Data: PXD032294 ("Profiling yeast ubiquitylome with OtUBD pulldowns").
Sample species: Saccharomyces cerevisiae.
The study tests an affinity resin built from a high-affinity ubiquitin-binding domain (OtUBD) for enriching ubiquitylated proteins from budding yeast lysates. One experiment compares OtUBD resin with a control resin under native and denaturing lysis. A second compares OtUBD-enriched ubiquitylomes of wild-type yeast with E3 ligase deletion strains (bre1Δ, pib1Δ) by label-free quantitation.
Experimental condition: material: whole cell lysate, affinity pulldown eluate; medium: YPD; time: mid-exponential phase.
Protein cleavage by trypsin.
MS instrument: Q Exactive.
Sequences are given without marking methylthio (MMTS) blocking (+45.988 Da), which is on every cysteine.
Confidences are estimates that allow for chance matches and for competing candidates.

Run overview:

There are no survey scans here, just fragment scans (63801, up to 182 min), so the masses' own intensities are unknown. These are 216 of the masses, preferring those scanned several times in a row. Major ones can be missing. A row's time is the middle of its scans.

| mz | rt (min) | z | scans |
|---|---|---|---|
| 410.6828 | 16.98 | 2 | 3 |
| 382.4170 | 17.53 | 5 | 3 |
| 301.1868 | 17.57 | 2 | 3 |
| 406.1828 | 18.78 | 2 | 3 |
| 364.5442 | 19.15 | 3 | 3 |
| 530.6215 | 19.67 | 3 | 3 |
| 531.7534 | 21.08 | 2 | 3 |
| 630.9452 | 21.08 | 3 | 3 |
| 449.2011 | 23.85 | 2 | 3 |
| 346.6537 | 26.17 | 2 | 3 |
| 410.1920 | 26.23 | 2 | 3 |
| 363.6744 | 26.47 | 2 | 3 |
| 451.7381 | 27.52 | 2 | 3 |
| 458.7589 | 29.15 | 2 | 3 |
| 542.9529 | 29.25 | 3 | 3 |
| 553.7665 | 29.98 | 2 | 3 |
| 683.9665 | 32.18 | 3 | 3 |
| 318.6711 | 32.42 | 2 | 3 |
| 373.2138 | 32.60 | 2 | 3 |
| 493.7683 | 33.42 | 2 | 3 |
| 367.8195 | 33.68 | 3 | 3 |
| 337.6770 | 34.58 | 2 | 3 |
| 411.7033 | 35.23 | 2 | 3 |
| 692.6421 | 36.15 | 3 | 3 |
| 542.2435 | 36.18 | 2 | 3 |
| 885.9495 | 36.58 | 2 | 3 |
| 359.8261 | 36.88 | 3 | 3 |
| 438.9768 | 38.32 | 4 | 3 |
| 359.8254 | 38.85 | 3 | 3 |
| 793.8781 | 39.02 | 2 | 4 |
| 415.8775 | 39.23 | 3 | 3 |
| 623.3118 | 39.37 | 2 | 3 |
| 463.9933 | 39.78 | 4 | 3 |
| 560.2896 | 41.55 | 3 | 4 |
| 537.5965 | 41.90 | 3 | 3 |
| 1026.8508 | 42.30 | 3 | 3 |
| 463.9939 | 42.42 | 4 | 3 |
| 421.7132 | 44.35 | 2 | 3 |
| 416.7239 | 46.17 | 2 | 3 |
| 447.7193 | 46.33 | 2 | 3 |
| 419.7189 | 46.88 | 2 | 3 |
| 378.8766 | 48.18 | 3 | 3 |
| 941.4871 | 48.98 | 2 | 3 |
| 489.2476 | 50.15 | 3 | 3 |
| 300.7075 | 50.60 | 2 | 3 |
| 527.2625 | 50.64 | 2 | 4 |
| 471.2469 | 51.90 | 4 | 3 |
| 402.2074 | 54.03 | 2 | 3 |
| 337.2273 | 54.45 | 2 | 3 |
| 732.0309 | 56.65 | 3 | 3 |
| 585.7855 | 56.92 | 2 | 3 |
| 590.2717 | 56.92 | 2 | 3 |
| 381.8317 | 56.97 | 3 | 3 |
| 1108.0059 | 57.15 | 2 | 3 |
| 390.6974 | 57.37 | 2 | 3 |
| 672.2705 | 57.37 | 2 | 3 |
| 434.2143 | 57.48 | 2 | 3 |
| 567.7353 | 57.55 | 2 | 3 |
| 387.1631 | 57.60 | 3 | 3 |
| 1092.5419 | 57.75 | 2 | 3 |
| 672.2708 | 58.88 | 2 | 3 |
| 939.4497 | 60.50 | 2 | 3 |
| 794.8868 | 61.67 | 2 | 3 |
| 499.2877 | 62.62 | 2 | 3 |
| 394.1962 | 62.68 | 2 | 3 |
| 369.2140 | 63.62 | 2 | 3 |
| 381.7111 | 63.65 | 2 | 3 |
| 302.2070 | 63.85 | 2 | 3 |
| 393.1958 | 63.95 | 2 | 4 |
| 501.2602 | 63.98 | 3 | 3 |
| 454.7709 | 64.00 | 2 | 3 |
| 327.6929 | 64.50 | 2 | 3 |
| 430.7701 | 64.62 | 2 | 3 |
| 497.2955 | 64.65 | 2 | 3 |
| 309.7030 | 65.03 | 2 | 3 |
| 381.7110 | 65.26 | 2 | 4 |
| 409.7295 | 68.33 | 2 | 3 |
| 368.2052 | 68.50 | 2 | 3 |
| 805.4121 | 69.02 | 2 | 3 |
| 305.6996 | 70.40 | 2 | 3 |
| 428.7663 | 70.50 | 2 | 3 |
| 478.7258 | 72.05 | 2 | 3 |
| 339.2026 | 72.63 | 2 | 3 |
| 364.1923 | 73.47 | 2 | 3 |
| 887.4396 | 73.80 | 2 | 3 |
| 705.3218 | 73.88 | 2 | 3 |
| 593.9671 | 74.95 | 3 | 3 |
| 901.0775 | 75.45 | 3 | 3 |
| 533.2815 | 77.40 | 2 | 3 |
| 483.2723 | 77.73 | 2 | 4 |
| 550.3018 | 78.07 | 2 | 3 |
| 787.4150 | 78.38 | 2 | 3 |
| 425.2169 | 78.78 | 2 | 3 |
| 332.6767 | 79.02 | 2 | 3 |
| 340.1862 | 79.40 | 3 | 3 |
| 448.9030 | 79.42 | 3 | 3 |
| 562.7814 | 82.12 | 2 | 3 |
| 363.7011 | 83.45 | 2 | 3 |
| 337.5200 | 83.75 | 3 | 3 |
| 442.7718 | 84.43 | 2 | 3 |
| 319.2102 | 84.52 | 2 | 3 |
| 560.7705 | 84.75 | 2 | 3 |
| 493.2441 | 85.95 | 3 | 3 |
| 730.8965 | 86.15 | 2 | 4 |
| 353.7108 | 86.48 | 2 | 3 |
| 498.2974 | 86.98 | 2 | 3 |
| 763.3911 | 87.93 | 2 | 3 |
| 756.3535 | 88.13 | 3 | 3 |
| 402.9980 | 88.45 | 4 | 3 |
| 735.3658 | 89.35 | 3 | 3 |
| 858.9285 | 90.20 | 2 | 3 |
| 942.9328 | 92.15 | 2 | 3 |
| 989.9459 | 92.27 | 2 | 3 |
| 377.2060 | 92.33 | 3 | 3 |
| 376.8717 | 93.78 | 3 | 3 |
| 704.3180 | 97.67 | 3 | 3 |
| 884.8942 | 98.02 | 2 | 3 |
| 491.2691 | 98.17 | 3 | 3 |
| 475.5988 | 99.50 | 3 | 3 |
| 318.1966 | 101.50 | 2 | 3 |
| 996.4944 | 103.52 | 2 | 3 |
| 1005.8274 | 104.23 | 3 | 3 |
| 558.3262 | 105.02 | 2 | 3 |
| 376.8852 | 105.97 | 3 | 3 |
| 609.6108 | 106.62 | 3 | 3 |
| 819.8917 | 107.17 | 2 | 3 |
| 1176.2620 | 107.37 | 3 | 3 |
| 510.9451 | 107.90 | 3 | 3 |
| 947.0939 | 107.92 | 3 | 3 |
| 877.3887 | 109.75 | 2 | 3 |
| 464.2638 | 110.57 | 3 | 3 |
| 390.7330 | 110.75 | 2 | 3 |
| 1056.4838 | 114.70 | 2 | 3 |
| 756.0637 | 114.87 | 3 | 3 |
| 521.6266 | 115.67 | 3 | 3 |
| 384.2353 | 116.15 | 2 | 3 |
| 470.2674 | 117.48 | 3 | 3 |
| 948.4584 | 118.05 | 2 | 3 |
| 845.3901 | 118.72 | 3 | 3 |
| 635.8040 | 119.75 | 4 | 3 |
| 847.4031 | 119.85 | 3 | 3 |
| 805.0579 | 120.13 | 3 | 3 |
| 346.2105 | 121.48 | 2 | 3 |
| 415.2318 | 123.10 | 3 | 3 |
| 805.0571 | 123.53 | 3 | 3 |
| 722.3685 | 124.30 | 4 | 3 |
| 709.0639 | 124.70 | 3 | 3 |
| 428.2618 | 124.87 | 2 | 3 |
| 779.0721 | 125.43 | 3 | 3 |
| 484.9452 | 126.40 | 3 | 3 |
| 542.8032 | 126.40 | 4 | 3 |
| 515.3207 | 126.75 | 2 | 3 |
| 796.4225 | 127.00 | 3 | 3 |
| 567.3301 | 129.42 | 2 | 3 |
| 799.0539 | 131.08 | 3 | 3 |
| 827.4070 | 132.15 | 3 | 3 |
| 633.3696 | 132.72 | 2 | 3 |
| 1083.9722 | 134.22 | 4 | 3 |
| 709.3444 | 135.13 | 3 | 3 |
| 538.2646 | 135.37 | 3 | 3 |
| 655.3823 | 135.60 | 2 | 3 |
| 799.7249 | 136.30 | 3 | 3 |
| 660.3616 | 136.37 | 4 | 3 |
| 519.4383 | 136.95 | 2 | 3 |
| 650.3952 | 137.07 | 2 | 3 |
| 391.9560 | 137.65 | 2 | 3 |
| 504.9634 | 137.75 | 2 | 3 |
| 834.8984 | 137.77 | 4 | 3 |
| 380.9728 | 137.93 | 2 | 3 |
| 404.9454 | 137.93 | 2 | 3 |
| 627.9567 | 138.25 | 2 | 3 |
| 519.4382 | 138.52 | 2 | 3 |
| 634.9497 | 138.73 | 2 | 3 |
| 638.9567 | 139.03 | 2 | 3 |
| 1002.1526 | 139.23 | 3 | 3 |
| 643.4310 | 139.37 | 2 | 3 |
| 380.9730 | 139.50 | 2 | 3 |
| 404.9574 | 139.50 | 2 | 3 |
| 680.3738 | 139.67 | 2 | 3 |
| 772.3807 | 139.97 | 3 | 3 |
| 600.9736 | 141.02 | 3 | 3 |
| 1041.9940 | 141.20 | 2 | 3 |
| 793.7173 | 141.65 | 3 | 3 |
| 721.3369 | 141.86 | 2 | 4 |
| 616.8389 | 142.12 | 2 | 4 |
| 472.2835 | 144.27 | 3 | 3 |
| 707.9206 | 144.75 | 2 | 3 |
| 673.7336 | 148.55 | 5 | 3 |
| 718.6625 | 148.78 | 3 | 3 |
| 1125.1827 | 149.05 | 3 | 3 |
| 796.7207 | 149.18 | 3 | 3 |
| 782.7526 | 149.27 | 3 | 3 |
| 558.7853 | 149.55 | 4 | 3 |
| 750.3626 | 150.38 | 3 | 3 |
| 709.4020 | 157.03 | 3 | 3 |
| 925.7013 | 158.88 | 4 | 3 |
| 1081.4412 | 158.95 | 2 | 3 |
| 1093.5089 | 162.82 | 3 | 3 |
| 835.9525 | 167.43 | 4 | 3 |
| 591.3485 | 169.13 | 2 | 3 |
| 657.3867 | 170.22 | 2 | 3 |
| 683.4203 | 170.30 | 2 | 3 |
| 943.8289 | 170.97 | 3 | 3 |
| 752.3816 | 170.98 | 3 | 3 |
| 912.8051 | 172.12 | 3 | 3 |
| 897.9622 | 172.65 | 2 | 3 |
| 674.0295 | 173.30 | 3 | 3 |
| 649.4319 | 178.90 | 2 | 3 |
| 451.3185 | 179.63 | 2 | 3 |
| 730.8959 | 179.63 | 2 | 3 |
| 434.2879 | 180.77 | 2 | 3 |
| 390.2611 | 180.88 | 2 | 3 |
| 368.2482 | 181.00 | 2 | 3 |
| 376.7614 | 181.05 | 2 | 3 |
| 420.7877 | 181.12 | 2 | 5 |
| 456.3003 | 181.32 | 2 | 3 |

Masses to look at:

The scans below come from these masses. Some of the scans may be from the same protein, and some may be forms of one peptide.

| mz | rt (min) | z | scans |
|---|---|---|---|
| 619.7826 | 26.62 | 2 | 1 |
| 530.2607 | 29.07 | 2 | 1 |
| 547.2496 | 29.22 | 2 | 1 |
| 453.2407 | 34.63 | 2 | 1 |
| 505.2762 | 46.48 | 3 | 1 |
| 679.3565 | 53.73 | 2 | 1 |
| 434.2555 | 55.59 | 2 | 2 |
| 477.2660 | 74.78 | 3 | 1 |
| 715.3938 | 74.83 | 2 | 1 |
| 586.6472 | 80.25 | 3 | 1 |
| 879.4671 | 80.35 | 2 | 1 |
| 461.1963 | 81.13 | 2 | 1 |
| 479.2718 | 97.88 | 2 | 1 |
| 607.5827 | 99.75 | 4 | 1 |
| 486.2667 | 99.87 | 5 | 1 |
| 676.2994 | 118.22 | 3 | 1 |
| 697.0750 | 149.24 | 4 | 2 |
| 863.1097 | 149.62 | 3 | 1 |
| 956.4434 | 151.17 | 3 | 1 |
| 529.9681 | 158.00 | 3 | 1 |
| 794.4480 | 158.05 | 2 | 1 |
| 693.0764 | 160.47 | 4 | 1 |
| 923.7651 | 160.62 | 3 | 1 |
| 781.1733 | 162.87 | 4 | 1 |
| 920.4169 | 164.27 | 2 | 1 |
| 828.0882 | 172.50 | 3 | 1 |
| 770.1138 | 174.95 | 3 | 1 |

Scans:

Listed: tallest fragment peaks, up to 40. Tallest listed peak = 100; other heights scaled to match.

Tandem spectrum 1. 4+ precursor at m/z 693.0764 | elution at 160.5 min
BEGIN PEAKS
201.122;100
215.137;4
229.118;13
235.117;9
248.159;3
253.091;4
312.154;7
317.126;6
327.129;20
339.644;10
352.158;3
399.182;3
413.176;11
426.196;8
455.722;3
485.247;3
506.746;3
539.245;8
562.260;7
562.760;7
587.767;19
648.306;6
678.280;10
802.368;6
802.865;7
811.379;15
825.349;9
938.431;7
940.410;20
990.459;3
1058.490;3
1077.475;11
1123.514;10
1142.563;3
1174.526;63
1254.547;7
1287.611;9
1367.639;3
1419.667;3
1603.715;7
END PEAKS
Peak labels: 201.122 -> a2 | 229.118 -> b2 | 235.117 -> internal PH | 253.091 -> internal HD | 317.126 -> internal GQM | 327.129 -> internal PND | 352.158 -> internal DVH | 426.196 -> internal PNDV | 485.247 -> y3 | 539.245 -> y7^2 | 587.767 -> y8^2 | 648.306 -> y4 | 678.280 -> internal PNDVHD | 802.368 -> y12^2 | 802.865 -> y12^2 isotope | 811.379 -> y5 | 940.410 -> y6 | 1058.490 -> y16^2 | 1077.475 -> y7 | 1174.526 -> y8 | 1287.611 -> y9 | 1603.715 -> y12
Top candidate: DIPNDVHDFIGQMLPHEYYFYR
Certainty: fairly confident
Source protein: Post-transcriptional regulator MKT1 (MKT1, P40850)

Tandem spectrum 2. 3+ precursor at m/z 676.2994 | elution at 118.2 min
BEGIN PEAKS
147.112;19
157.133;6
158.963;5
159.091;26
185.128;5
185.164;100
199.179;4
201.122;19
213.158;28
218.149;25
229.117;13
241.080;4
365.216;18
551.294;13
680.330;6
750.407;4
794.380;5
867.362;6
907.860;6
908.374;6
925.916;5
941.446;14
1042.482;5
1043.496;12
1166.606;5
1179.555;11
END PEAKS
Peak labels: 147.112 -> y1 | 159.091 -> Imm-W | 185.164 -> a2 | 201.122 -> y2-NH3 | 213.158 -> b2 | 218.149 -> y2 | 229.117 -> internal VE | 365.216 -> y3 | 551.294 -> y4 | 680.330 -> y5 | 794.380 -> y6 | 907.860 -> y14^2 | 941.446 -> y7 | 1042.482 -> y8 | 1179.555 -> y9
Top candidate: LVEEDDM[Oxidation]HTFNEWFAK
Certainty: confident
Source protein: eIF-2-alpha kinase activator GCN1 (GCN1, P33892)

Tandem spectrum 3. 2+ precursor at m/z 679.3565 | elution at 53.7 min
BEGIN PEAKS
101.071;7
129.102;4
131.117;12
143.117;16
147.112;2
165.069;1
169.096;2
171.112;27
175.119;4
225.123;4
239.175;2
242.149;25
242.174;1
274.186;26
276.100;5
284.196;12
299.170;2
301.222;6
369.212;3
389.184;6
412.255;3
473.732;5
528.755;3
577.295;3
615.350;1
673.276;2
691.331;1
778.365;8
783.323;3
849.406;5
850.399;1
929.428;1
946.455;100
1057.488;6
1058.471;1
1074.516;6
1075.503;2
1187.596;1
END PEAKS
Peak labels: 101.071 -> Imm-Q | 143.117 -> a2 | 169.096 -> internal PA | 171.112 -> b2 | 175.119 -> y1 | 242.149 -> internal LQ | 274.186 -> y2 | 284.196 -> b3 | 412.255 -> b4 | 473.732 -> y9^2 | 528.755 -> y10-H2O^2 | 577.295 -> y5 | 691.331 -> y6 | 778.365 -> y7 | 849.406 -> y8 | 929.428 -> y9-NH3 | 946.455 -> y9 | 1057.488 -> y10-NH3 | 1074.516 -> y10 | 1187.596 -> y11
Top candidate: AVLQPASNSTDVR
Certainty: confident
Source protein: eIF-2-alpha kinase activator GCN1 (GCN1, P33892)

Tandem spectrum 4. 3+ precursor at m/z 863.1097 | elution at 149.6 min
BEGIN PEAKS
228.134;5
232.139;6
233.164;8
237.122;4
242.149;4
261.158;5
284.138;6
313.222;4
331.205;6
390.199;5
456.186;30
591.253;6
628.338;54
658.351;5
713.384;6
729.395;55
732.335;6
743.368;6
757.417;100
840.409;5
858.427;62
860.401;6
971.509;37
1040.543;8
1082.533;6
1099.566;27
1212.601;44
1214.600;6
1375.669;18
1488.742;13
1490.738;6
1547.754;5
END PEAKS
Peak labels: 232.139 -> y2 | 242.149 -> internal LQ | 284.138 -> internal PW | 331.205 -> y3 | 456.186 -> internal PWGD | 628.338 -> y6 | 658.351 -> b6 | 729.395 -> y7 | 732.335 -> internal PWGDYL | 757.417 -> b7 | 840.409 -> y8-H2O | 858.427 -> y8 | 971.509 -> y9 | 1040.543 -> b9 | 1082.533 -> y10-NH3 | 1099.566 -> y10 | 1212.601 -> b11 | 1375.669 -> b12 | 1488.742 -> b13 | 1490.738 -> y13 | 1547.754 -> y14
Top candidate: RLEASTVPWGDYLQLETPAEVGR
Certainty: confident
Source protein: Pre-mRNA-splicing helicase BRR2 (BRR2, P32639)

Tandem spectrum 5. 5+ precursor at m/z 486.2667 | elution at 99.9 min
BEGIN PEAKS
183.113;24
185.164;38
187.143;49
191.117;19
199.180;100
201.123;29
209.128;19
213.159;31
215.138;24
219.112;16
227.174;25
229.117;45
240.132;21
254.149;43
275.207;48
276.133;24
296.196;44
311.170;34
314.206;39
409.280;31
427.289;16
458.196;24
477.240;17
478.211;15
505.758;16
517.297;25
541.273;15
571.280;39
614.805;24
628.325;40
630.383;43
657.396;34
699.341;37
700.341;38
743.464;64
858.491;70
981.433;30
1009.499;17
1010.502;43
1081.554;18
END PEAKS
Peak labels: 185.164 -> a2 | 213.159 -> b2 | 275.207 -> y2 | 296.196 -> b3-H2O | 314.206 -> b3 | 409.280 -> b4-H2O | 427.289 -> b4 | 571.280 -> y10-NH3^2 | 628.325 -> y11^2 | 657.396 -> y6
Top candidate: VLTLFQVDQKPSNYHGPIDKK
Certainty: fairly confident
Source protein: Post-transcriptional regulator MKT1 (MKT1, P40850)
Likely also present: IDIIELQK, 2+, precursor 486.29. Ions: 229.117 -> b2 | 517.297 -> y4 | 630.383 -> y5 | 743.464 -> y6 | 858.491 -> y7

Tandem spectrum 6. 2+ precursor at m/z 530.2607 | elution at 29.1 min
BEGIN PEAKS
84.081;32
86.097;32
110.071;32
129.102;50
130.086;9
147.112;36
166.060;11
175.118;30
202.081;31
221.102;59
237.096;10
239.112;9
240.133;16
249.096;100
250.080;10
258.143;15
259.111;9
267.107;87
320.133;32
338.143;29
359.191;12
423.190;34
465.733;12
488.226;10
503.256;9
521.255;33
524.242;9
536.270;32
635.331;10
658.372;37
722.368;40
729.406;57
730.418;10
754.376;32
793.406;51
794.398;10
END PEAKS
Peak labels: 84.081 -> Imm-K-NH3 | 86.097 -> Imm-L/I | 110.071 -> Imm-H | 129.102 -> y1-H2O | 130.086 -> y1-NH3 | 147.112 -> y1 | 239.112 -> a2 | 249.096 -> b2-H2O | 258.143 -> y2-H2O | 267.107 -> b2 | 320.133 -> b3-H2O | 338.143 -> b3 | 359.191 -> y3-CH4SO | 423.190 -> y3 | 465.733 -> y8^2 | 521.255 -> precursor-H2O^2 | 524.242 -> b5 | 536.270 -> y4 | 658.372 -> y6-CH4SO | 722.368 -> y6 | 729.406 -> y7-CH4SO | 793.406 -> y7
Top candidate: EHASVIM[Oxidation]EK
Certainty: confident
Source protein: eIF-2-alpha kinase activator GCN1 (GCN1, P33892)

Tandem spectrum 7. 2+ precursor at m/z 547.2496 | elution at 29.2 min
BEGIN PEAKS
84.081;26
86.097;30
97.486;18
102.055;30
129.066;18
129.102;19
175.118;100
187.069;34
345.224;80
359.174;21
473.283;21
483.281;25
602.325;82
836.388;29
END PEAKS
Peak labels: 86.097 -> Imm-L/I | 102.055 -> Imm-E | 129.066 -> b2 | 175.118 -> y1 | 187.069 -> internal GE | 345.224 -> y3 | 473.283 -> y4 | 602.325 -> y5 | 836.388 -> y7
Top candidate: AGESM[Oxidation]EQGLR
Certainty: confident
Source protein: Uracil phosphoribosyltransferase (FUR1, P18562)

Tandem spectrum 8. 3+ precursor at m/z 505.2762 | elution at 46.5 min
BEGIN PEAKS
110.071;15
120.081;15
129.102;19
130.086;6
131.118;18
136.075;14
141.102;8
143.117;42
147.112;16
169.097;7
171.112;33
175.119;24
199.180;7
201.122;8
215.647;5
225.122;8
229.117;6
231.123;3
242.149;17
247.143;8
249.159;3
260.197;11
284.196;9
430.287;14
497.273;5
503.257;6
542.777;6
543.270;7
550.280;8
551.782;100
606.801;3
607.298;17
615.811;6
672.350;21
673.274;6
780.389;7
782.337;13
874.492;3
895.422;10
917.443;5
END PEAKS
Relative to scan 3, the neutral mass is about 156.11 Da heavier. Recurring here: scan 3's b2, b3 and y1. Shifted by that mass, divided by the ion's charge: scan 3's y2 to 430.287 (y3 here), y9^2 to 551.782 (y10^2 here).
Peak labels: 141.102 -> internal PA-CO | 143.117 -> a2 | 169.097 -> internal PA | 171.112 -> b2 | 175.119 -> y1 | 215.647 -> y3^2 | 242.149 -> internal LQ | 284.196 -> b3 | 430.287 -> y3 | 503.257 -> y9^2 | 542.777 -> y10-H2O^2 | 543.270 -> y10-NH3^2 | 551.782 -> y10^2 | 606.801 -> y11-H2O^2 | 607.298 -> y11-NH3^2 | 615.811 -> y11^2 | 672.350 -> y12^2 | 917.443 -> y8-NH3
Top candidate: AVLQPASNSTDVRR
Certainty: fairly confident
Source protein: eIF-2-alpha kinase activator GCN1 (GCN1, P33892)

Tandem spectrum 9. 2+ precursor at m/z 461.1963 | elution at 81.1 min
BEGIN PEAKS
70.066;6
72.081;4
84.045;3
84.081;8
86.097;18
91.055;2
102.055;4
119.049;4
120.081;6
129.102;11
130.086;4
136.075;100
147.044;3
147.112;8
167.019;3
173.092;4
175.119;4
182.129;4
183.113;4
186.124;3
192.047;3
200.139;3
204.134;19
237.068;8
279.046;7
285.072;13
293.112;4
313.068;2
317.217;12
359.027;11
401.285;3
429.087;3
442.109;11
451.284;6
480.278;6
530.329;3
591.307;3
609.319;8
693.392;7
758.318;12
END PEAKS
Peak labels: 84.045 -> Imm-E-H2O | 84.081 -> Imm-K-NH3 | 86.097 -> Imm-L/I | 102.055 -> Imm-E | 129.102 -> y1-H2O | 130.086 -> y1-NH3 | 136.075 -> Imm-Y | 147.112 -> y1 | 186.124 -> y2-H2O | 204.134 -> y2 | 279.046 -> internal CE | 285.072 -> a2 | 293.112 -> internal EY | 313.068 -> b2 | 317.217 -> y3 | 442.109 -> b3 | 480.278 -> y4 | 591.307 -> y5-H2O | 609.319 -> y5 | 758.318 -> y6
Top candidate: YCEYLGK
Certainty: confident
Source protein: eIF-2-alpha kinase activator GCN1 (GCN1, P33892)

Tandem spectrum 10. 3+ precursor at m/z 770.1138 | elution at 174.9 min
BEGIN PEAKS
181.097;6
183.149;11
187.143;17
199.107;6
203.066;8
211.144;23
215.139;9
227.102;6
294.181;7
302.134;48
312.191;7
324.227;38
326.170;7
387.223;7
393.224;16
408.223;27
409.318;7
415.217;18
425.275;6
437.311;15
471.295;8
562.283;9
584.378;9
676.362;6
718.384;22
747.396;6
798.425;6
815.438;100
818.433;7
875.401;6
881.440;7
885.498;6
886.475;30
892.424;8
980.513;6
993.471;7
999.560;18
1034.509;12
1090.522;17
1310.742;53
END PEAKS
Peak labels: 181.097 -> internal PT-H2O | 183.149 -> internal PI-CO | 187.143 -> internal TL-CO | 199.107 -> internal PT | 203.066 -> b2 | 211.144 -> internal PI | 215.139 -> internal TL | 294.181 -> internal IPT-H2O | 302.134 -> b3 | 312.191 -> internal IPT | 324.227 -> internal PIL | 326.170 -> internal PID | 387.223 -> a4 | 393.224 -> y3 | 408.223 -> y7^2 | 415.217 -> b4 | 425.275 -> internal LIPT | 437.311 -> internal PILI | 471.295 -> internal IFPI | 562.283 -> b5 | 718.384 -> y6 | 815.438 -> y7 | 885.498 -> b8 | 886.475 -> y8 | 999.560 -> y9 | 1310.742 -> y12
Top candidate: SDVIFPILIPTLLAPPIDAFR
Certainty: confident
Source protein: eIF-2-alpha kinase activator GCN1 (GCN1, P33892)

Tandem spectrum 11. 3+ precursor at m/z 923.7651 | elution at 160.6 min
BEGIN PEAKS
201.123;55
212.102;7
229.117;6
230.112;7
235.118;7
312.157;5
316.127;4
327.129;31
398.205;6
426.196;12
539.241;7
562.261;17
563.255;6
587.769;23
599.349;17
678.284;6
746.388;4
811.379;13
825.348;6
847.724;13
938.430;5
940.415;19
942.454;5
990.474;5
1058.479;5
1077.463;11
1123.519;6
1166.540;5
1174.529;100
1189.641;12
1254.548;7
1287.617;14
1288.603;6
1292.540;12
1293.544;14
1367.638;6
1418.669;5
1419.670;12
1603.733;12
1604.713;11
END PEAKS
Same neutral mass as scan 1, at another charge and at about the same time. Recurring here: that scan's y6, y7, y7^2, y8, y8^2, y9, y12 and y16^2.
Peak labels: 201.123 -> a2 | 212.102 -> internal PN | 229.117 -> b2 | 235.118 -> internal PH | 327.129 -> internal PND | 426.196 -> internal PNDV | 539.241 -> y7^2 | 563.255 -> internal PNDVH | 587.769 -> y8^2 | 678.284 -> internal PNDVHD | 811.379 -> y5 | 847.724 -> y20^3 | 940.415 -> y6 | 1058.479 -> y16^2 | 1077.463 -> y7 | 1166.540 -> b10 | 1174.529 -> y8 | 1287.617 -> y9 | 1418.669 -> y10 | 1603.733 -> y12
Top candidate: DIPNDVHDFIGQMLPHEYYFYR
Certainty: fairly confident
Source protein: Post-transcriptional regulator MKT1 (MKT1, P40850)

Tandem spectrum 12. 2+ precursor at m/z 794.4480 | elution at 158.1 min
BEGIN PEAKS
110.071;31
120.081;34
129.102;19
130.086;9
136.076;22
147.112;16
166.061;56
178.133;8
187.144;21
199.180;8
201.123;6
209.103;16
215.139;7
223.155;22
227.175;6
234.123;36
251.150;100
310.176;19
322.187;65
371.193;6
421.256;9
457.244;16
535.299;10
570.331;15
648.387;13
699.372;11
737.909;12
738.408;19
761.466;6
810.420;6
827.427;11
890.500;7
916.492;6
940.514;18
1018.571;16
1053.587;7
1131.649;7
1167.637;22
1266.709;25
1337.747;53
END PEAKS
Peak labels: 110.071 -> Imm-H | 120.081 -> Imm-F | 129.102 -> y1-H2O | 130.086 -> y1-NH3 | 136.076 -> Imm-Y | 147.112 -> y1 | 199.180 -> internal LL-CO | 209.103 -> internal HA | 223.155 -> a2 | 227.175 -> internal LL | 251.150 -> b2 | 310.176 -> y2 | 322.187 -> b3 | 371.193 -> internal LQE | 421.256 -> b4 | 457.244 -> y3 | 535.299 -> b5 | 570.331 -> y4 | 648.387 -> b6 | 699.372 -> y5 | 737.909 -> y12^2 | 738.408 -> y12^2 isotope | 761.466 -> b7 | 827.427 -> y6 | 940.514 -> y7 | 1018.571 -> b9 | 1053.587 -> y8 | 1131.649 -> b10 | 1167.637 -> y9 | 1266.709 -> y10 | 1337.747 -> y11
Top candidate: IHAVNLLQELFYK
Certainty: confident
Source protein: eIF-2-alpha kinase activator GCN1 (GCN1, P33892)

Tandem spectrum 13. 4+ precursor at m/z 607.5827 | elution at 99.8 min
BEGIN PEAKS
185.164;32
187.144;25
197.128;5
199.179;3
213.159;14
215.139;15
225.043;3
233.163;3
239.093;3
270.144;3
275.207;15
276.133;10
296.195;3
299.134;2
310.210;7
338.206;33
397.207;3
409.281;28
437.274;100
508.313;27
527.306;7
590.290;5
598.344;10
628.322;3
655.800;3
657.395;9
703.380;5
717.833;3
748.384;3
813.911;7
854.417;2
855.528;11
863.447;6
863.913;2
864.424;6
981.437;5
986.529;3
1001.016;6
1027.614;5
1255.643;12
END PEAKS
The same neutral mass as scan 5, in a different charge state and at about the same time. The peaks in common include scan 5's b2, y2, y6 and y11^2.
Peak labels: 185.164 -> a2 | 213.159 -> b2 | 275.207 -> y2 | 296.195 -> b3-H2O | 299.134 -> internal PSN | 409.281 -> b4-H2O | 628.322 -> y11^2 | 657.395 -> y6 | 813.911 -> y14^2 | 863.447 -> y15^2 | 1001.016 -> y17^2 | 1255.643 -> y11
Top candidate: VLTLFQVDQKPSNYHGPIDKK
Certainty: fairly confident
Source protein: Post-transcriptional regulator MKT1 (MKT1, P40850)

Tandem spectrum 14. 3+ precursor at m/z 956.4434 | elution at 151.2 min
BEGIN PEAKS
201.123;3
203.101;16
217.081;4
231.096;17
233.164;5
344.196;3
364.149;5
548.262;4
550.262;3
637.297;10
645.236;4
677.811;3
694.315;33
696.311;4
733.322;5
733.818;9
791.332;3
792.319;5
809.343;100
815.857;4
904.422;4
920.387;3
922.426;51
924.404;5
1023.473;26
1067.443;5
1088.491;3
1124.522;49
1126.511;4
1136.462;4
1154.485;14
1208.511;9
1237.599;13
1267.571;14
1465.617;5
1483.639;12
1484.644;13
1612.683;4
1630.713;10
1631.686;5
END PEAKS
Peak labels: 201.123 -> y2-NH3 | 203.101 -> a2 | 217.081 -> internal SE | 231.096 -> b2 | 364.149 -> internal EFS | 550.262 -> y5 | 637.297 -> y6 | 645.236 -> b6-H2O | 677.811 -> b12^2 | 694.315 -> y7 | 733.322 -> b13-H2O^2 | 733.818 -> b13-NH3^2 | 791.332 -> b7 | 792.319 -> y8-NH3 | 809.343 -> y8 | 815.857 -> b14^2 | 904.422 -> y9-H2O | 920.387 -> b8 | 922.426 -> y9 | 1023.473 -> y10 | 1067.443 -> b9 | 1124.522 -> y11 | 1136.462 -> b10-H2O | 1154.485 -> b10 | 1237.599 -> y12 | 1267.571 -> b11 | 1465.617 -> b13-H2O | 1483.639 -> b13 | 1484.644 -> b13 isotope | 1612.683 -> b14-H2O | 1630.713 -> b14
Top candidate: TETSDEKEFSISEFITTIN[Deamidated]GSSNMAK
Certainty: confident
Source protein: Post-transcriptional regulator MKT1 (MKT1, P40850)

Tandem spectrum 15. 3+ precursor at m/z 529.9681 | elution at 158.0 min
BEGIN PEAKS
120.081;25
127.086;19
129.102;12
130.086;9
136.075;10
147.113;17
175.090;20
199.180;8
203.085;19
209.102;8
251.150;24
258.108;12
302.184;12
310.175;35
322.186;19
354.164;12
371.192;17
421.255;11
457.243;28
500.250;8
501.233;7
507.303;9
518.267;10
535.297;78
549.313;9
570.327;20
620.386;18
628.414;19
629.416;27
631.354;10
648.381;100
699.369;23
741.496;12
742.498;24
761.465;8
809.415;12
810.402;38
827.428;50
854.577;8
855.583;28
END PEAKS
The same neutral mass as scan 12, at another charge and at about the same time. Shared peaks include scan 12's b6, b7, y1, y2, y3, y4, y5 and y6.
Peak labels: 120.081 -> Imm-F | 129.102 -> y1-H2O | 130.086 -> y1-NH3 | 136.075 -> Imm-Y | 147.113 -> y1 | 209.102 -> internal HA | 251.150 -> b2 | 258.108 -> internal QE | 310.175 -> y2 | 322.186 -> b3 | 371.192 -> internal LQE | 421.255 -> b4 | 457.243 -> y3 | 507.303 -> a5 | 518.267 -> b5-NH3 | 535.297 -> b5 | 570.327 -> y4 | 620.386 -> a6 | 631.354 -> b6-NH3 | 648.381 -> b6 | 699.369 -> y5 | 761.465 -> b7 | 809.415 -> y6-H2O | 810.402 -> y6-NH3 | 827.428 -> y6
Top candidate: IHAVNLLQELFYK
Certainty: confident
Source protein: eIF-2-alpha kinase activator GCN1 (GCN1, P33892)

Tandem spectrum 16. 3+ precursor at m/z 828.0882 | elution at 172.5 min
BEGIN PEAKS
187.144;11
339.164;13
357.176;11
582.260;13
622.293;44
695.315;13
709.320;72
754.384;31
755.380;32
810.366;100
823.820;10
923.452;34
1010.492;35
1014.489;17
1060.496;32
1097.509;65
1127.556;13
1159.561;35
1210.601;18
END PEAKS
Peak labels: 339.164 -> b3-H2O | 357.176 -> b3 | 582.260 -> b5-H2O | 622.293 -> y5 | 709.320 -> y6 | 810.366 -> y7 | 923.452 -> y8 | 1010.492 -> y9 | 1060.496 -> b9 | 1097.509 -> y10 | 1159.561 -> b10 | 1210.601 -> y11
Top candidate: ENLNELFEAVLISSLTSGEFNR
Certainty: fairly confident
Source protein: Post-transcriptional regulator MKT1 (MKT1, P40850)

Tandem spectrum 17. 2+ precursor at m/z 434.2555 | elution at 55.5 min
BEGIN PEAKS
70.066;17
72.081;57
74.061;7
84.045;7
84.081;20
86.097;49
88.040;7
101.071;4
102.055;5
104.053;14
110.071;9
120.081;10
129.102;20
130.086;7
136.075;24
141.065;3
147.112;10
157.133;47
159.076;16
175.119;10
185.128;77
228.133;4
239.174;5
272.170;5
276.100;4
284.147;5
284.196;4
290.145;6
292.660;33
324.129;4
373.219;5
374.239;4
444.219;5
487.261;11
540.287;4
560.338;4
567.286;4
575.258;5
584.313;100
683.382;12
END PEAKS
Peak labels: 70.066 -> Imm-P | 72.081 -> Imm-V | 74.061 -> Imm-T | 86.097 -> Imm-L/I | 157.133 -> a2 | 175.119 -> y1 | 185.128 -> b2 | 272.170 -> y2 | 284.147 -> y5-NH3^2 | 284.196 -> b3 | 292.660 -> y5^2 | 373.219 -> y3 | 487.261 -> y4 | 567.286 -> y5-NH3 | 584.313 -> y5 | 683.382 -> y6
Top candidate: ALVPNTPR
Certainty: confident
Source protein: eIF-2-alpha kinase activator GCN1 (GCN1, P33892)

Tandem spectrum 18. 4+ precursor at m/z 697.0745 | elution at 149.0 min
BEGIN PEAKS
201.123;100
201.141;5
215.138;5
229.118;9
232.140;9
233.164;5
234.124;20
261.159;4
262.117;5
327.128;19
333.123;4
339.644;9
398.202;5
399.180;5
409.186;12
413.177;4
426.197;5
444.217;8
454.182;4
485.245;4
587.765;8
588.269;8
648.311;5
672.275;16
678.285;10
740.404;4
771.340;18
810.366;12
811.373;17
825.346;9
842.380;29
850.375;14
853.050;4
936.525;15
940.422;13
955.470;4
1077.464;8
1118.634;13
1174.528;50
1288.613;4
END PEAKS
Against scan 1, this peptide measures about 15.99 Da heavier. Shared peaks include scan 1's b2, y3, y4, y5, y6, y7, y8 and y8^2. Shifted by that mass, divided by the ion's charge: scan 1's y12^2 to 810.366.
Peak labels: 201.123 -> a2 | 229.118 -> b2 | 233.164 -> internal FI-CO | 261.159 -> internal FI | 327.128 -> internal PND | 333.123 -> internal GQM[Oxidation] | 426.197 -> internal PNDV | 485.245 -> y3 | 587.765 -> y8^2 | 588.269 -> y8^2 isotope | 648.311 -> y4 | 678.285 -> internal PNDVHD | 810.366 -> y12^2 | 811.373 -> y5 | 853.050 -> y20^3 | 940.422 -> y6 | 1077.464 -> y7 | 1174.528 -> y8
Top candidate: DIPNDVHDFIGQM[Oxidation]LPHEYYFYR
Certainty: fairly confident
Source protein: Post-transcriptional regulator MKT1 (MKT1, P40850)

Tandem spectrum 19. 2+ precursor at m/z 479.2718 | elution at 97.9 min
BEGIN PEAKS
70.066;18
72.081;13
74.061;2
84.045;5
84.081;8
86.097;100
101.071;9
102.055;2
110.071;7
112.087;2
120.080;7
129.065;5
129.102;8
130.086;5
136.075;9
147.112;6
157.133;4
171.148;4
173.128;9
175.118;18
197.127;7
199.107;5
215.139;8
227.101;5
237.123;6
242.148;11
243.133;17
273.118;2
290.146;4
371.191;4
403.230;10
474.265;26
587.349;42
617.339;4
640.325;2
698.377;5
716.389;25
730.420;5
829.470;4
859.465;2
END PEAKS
Peak labels: 84.045 -> Imm-E-H2O | 86.097 -> Imm-L/I | 101.071 -> a2 | 102.055 -> Imm-E | 112.087 -> Imm-R-NH3 | 129.065 -> b2 | 175.118 -> y1 | 215.139 -> internal LE-CO | 242.148 -> b3 | 243.133 -> internal LE | 273.118 -> y2-NH3 | 290.146 -> y2 | 371.191 -> b4 | 403.230 -> y3 | 474.265 -> y4 | 587.349 -> y5 | 698.377 -> y6-H2O | 716.389 -> y6 | 829.470 -> y7
Top candidate: GALELALDR
Certainty: confident
Source protein: eIF-2-alpha kinase activator GCN1 (GCN1, P33892)

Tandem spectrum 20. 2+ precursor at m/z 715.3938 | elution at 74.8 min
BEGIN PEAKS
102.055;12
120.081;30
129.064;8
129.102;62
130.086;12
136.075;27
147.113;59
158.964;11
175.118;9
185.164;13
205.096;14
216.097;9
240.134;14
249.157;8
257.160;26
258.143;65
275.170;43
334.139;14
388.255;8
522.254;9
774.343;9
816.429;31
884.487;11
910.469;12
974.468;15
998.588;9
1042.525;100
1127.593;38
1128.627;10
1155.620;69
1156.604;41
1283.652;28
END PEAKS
Peak labels: 102.055 -> Imm-E | 120.081 -> Imm-F | 129.102 -> y1-H2O | 130.086 -> y1-NH3 | 147.113 -> y1 | 205.096 -> b2 | 257.160 -> y2-H2O | 258.143 -> y2-NH3 | 275.170 -> y2 | 334.139 -> b3 | 388.255 -> y3 | 816.429 -> b7 | 884.487 -> y7 | 1042.525 -> b9 | 1155.620 -> b10 | 1283.652 -> b11
Top candidate: FGEVIRNPEIQK
Certainty: confident
Source protein: eIF-2-alpha kinase activator GCN1 (GCN1, P33892)

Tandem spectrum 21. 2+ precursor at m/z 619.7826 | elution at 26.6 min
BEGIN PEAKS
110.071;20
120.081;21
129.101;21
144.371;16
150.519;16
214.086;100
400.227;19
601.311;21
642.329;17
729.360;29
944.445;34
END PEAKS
Peak labels: 120.081 -> Imm-F | 400.227 -> y3 | 642.329 -> y5 | 729.360 -> y6 | 944.445 -> y8
Top candidate: FM[Oxidation]NTSQNPQR
Certainty: fairly confident
Source protein: Pre-mRNA-splicing helicase BRR2 (BRR2, P32639)

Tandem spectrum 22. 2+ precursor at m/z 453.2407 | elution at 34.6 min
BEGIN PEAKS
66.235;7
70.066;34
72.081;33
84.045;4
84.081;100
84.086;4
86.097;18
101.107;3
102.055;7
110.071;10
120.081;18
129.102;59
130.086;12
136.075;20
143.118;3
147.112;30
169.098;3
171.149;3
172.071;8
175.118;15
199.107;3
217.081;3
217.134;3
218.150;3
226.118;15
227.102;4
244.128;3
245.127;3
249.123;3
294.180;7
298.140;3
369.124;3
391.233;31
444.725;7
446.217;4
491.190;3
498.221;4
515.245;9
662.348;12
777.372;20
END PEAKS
Peak labels: 70.066 -> Imm-P | 84.045 -> Imm-E-H2O | 84.081 -> Imm-K-NH3 | 101.107 -> a1 | 102.055 -> Imm-E | 120.081 -> Imm-F | 129.102 -> y1-H2O | 130.086 -> y1-NH3 | 147.112 -> y1 | 217.134 -> internal PF-CO | 226.118 -> b2-H2O | 227.102 -> b2-NH3 | 244.128 -> b2 | 245.127 -> internal PF | 249.123 -> b5-H2O^2 | 294.180 -> y2 | 298.140 -> b3-NH3 | 391.233 -> y3 | 444.725 -> precursor-NH3^2 | 498.221 -> b5-NH3 | 515.245 -> b5 | 662.348 -> y6 | 777.372 -> y7
Top candidate: KDAAEPFK
Certainty: confident
Source protein: eIF-2-alpha kinase activator GCN1 (GCN1, P33892)

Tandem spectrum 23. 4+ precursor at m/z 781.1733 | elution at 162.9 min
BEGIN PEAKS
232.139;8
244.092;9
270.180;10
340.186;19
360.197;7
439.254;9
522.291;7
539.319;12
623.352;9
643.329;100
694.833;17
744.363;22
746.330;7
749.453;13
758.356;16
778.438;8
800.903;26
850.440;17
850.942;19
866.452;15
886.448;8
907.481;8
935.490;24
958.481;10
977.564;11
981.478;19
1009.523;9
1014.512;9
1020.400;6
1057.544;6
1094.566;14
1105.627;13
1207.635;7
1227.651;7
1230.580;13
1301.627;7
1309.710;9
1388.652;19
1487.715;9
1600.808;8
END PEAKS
Peak labels: 232.139 -> y2 | 244.092 -> internal DQ | 270.180 -> internal GLV | 340.186 -> internal PLE | 360.197 -> y3 | 439.254 -> internal PILD | 522.291 -> b5-NH3 | 539.319 -> b5 | 643.329 -> y5 | 694.833 -> y12^2 | 744.363 -> y13^2 | 749.453 -> b7 | 758.356 -> y6 | 800.903 -> y14^2 | 850.440 -> y15^2 | 850.942 -> y15^2 isotope | 886.448 -> y7 | 935.490 -> y17^2 | 977.564 -> b9 | 1014.512 -> y8 | 1105.627 -> b10 | 1230.580 -> y10 | 1301.627 -> y11 | 1309.710 -> b12 | 1388.652 -> y12 | 1487.715 -> y13 | 1600.808 -> y14
Top candidate: AKPLEPILDQFGLVLVSASEQKDPWQGR
Certainty: confident
Source protein: eIF-2-alpha kinase activator GCN1 (GCN1, P33892)

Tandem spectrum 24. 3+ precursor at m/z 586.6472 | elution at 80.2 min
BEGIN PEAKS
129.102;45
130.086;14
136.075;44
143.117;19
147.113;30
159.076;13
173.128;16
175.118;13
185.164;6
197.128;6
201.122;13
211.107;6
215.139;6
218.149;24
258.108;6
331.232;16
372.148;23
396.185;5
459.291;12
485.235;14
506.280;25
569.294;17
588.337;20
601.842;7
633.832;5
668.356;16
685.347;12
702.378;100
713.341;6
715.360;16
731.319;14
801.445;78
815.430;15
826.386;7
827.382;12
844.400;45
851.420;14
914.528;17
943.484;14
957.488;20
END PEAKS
Peak labels: 129.102 -> y1-H2O | 130.086 -> y1-NH3 | 147.113 -> y1 | 173.128 -> a2 | 201.122 -> b2 | 218.149 -> y2 | 258.108 -> internal EQ | 331.232 -> y3 | 372.148 -> internal NEQ | 459.291 -> y4 | 485.235 -> internal NEQL | 569.294 -> b5-H2O | 588.337 -> y5 | 685.347 -> y6-NH3 | 702.378 -> y6 | 715.360 -> b6 | 801.445 -> y7 | 826.386 -> b7-H2O | 827.382 -> b7-NH3 | 844.400 -> b7 | 914.528 -> y8 | 957.488 -> b8
Top candidate: LSKEEQELVNEQLAK
Certainty: confident
Source protein: eIF-2-alpha kinase activator GCN1 (GCN1, P33892)

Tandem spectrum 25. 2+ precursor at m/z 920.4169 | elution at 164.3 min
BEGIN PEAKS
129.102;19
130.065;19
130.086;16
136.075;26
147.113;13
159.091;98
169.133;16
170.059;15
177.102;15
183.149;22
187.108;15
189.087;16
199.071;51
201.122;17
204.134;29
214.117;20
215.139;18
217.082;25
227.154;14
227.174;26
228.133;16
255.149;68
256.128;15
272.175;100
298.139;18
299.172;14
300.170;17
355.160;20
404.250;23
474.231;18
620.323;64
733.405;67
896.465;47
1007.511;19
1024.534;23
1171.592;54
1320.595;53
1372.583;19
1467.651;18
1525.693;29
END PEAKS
Peak labels: 129.102 -> y1-H2O | 130.086 -> y1-NH3 | 136.075 -> Imm-Y | 147.113 -> y1 | 187.108 -> y2-NH3 | 189.087 -> a2 | 199.071 -> b2-H2O | 201.122 -> internal LS | 204.134 -> y2 | 217.082 -> b2 | 298.139 -> b3-H2O | 355.160 -> b4-H2O | 404.250 -> y4 | 620.323 -> y6 | 733.405 -> y7 | 896.465 -> y8 | 1007.511 -> y9-NH3 | 1024.534 -> y9 | 1171.592 -> y10 | 1320.595 -> y11 | 1467.651 -> y12
Top candidate: ESVGFCFQYLSESLGK
Certainty: confident
Source protein: eIF-2-alpha kinase activator GCN1 (GCN1, P33892)

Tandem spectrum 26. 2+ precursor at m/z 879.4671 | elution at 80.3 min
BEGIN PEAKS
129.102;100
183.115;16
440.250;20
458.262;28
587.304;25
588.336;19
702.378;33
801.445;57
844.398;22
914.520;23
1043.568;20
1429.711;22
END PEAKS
The same neutral mass as scan 24, at another charge and at about the same time. Recurring here: scan 24's b7, y5, y6, y7 and y8.
Peak labels: 129.102 -> y1-H2O | 183.115 -> b2-H2O | 440.250 -> b4-H2O | 458.262 -> b4 | 587.304 -> b5 | 588.336 -> y5 | 702.378 -> y6 | 801.445 -> y7 | 844.398 -> b7 | 914.520 -> y8 | 1043.568 -> y9 | 1429.711 -> y12
Top candidate: LSKEEQELVNEQLAK
Certainty: confident
Source protein: eIF-2-alpha kinase activator GCN1 (GCN1, P33892)

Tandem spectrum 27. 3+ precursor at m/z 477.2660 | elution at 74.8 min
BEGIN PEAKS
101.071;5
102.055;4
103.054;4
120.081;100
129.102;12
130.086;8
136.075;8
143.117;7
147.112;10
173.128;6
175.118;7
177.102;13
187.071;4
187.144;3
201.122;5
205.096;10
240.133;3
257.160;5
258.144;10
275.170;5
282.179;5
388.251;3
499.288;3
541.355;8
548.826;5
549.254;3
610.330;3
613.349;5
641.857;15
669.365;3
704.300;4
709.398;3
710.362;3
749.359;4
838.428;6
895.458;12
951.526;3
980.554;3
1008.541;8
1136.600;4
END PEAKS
The same neutral mass as scan 20, in a different charge state and at about the same time. The peaks in common include that scan's b2, y1, y2 and y3.
Peak labels: 101.071 -> Imm-Q | 102.055 -> Imm-E | 120.081 -> Imm-F | 129.102 -> y1-H2O | 130.086 -> y1-NH3 | 147.112 -> y1 | 177.102 -> a2 | 187.071 -> internal GE | 205.096 -> b2 | 257.160 -> y2-H2O | 258.144 -> y2-NH3 | 275.170 -> y2 | 388.251 -> y3 | 499.288 -> y8^2 | 548.826 -> y9^2 | 613.349 -> y10^2 | 641.857 -> y11^2 | 980.554 -> y8-NH3
Top candidate: FGEVIRNPEIQK
Certainty: confident
Source protein: eIF-2-alpha kinase activator GCN1 (GCN1, P33892)

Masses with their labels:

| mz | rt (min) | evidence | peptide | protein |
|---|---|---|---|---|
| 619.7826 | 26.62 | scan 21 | FM[Oxidation]NTSQNPQR | BRR2 |
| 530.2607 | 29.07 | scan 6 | EHASVIM[Oxidation]EK | GCN1 |
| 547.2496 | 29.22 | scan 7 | AGESM[Oxidation]EQGLR | FUR1 |
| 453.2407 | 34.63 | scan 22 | KDAAEPFK | GCN1 |
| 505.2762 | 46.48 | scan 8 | AVLQPASNSTDVRR | GCN1 |
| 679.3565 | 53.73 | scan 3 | AVLQPASNSTDVR | GCN1 |
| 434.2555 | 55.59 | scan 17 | ALVPNTPR | GCN1 |
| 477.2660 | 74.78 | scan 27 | FGEVIRNPEIQK | GCN1 |
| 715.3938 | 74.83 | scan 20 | FGEVIRNPEIQK | GCN1 |
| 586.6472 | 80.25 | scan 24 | LSKEEQELVNEQLAK | GCN1 |
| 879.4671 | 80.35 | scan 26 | LSKEEQELVNEQLAK | GCN1 |
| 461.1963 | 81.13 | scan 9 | YCEYLGK | GCN1 |
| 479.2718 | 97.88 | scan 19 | GALELALDR | GCN1 |
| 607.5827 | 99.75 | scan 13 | VLTLFQVDQKPSNYHGPIDKK | MKT1 |
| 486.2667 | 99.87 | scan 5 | VLTLFQVDQKPSNYHGPIDKK | MKT1 |
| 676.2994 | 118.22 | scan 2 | LVEEDDM[Oxidation]HTFNEWFAK | GCN1 |
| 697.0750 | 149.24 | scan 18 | DIPNDVHDFIGQM[Oxidation]LPHEYYFYR | MKT1 |
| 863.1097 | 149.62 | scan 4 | RLEASTVPWGDYLQLETPAEVGR | BRR2 |
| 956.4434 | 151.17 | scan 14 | TETSDEKEFSISEFITTIN[Deamidated]GSSNMAK | MKT1 |
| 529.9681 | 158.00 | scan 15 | IHAVNLLQELFYK | GCN1 |
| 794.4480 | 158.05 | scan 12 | IHAVNLLQELFYK | GCN1 |
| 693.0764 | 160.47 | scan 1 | DIPNDVHDFIGQMLPHEYYFYR | MKT1 |
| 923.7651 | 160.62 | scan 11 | DIPNDVHDFIGQMLPHEYYFYR | MKT1 |
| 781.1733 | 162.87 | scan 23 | AKPLEPILDQFGLVLVSASEQKDPWQGR | GCN1 |
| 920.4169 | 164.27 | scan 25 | ESVGFCFQYLSESLGK | GCN1 |
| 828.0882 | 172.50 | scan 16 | ENLNELFEAVLISSLTSGEFNR | MKT1 |
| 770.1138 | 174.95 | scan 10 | SDVIFPILIPTLLAPPIDAFR | GCN1 |

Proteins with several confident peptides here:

- Scans 1, 5, 11, 13, 14, 16 and 18: 4 peptides of Post-transcriptional regulator MKT1 (MKT1, P40850). These scans cover residues 399-420, 517-542, 663-683 and 696-717 of its 830 residues.
- Scans 2, 3, 6, 8, 9, 10, 12, 15, 17, 19, 20, 22, 23, 24, 25, 26 and 27: 14 peptides of eIF-2-alpha kinase activator GCN1 (GCN1, P33892). These scans cover residues 251-257, 568-580, 669-677, 788-802, 1157-1184, 1386-1401, 1515-1526, 1855-1862, 2019-2039, 2080-2088, 2495-2502, 2518-2531 and 2585-2600 of its 2672 residues.
- Scans 4 and 21: 2 peptides of Pre-mRNA-splicing helicase BRR2 (BRR2, P32639). These scans cover residues 33-42 and 1159-1181 of its 2163 residues.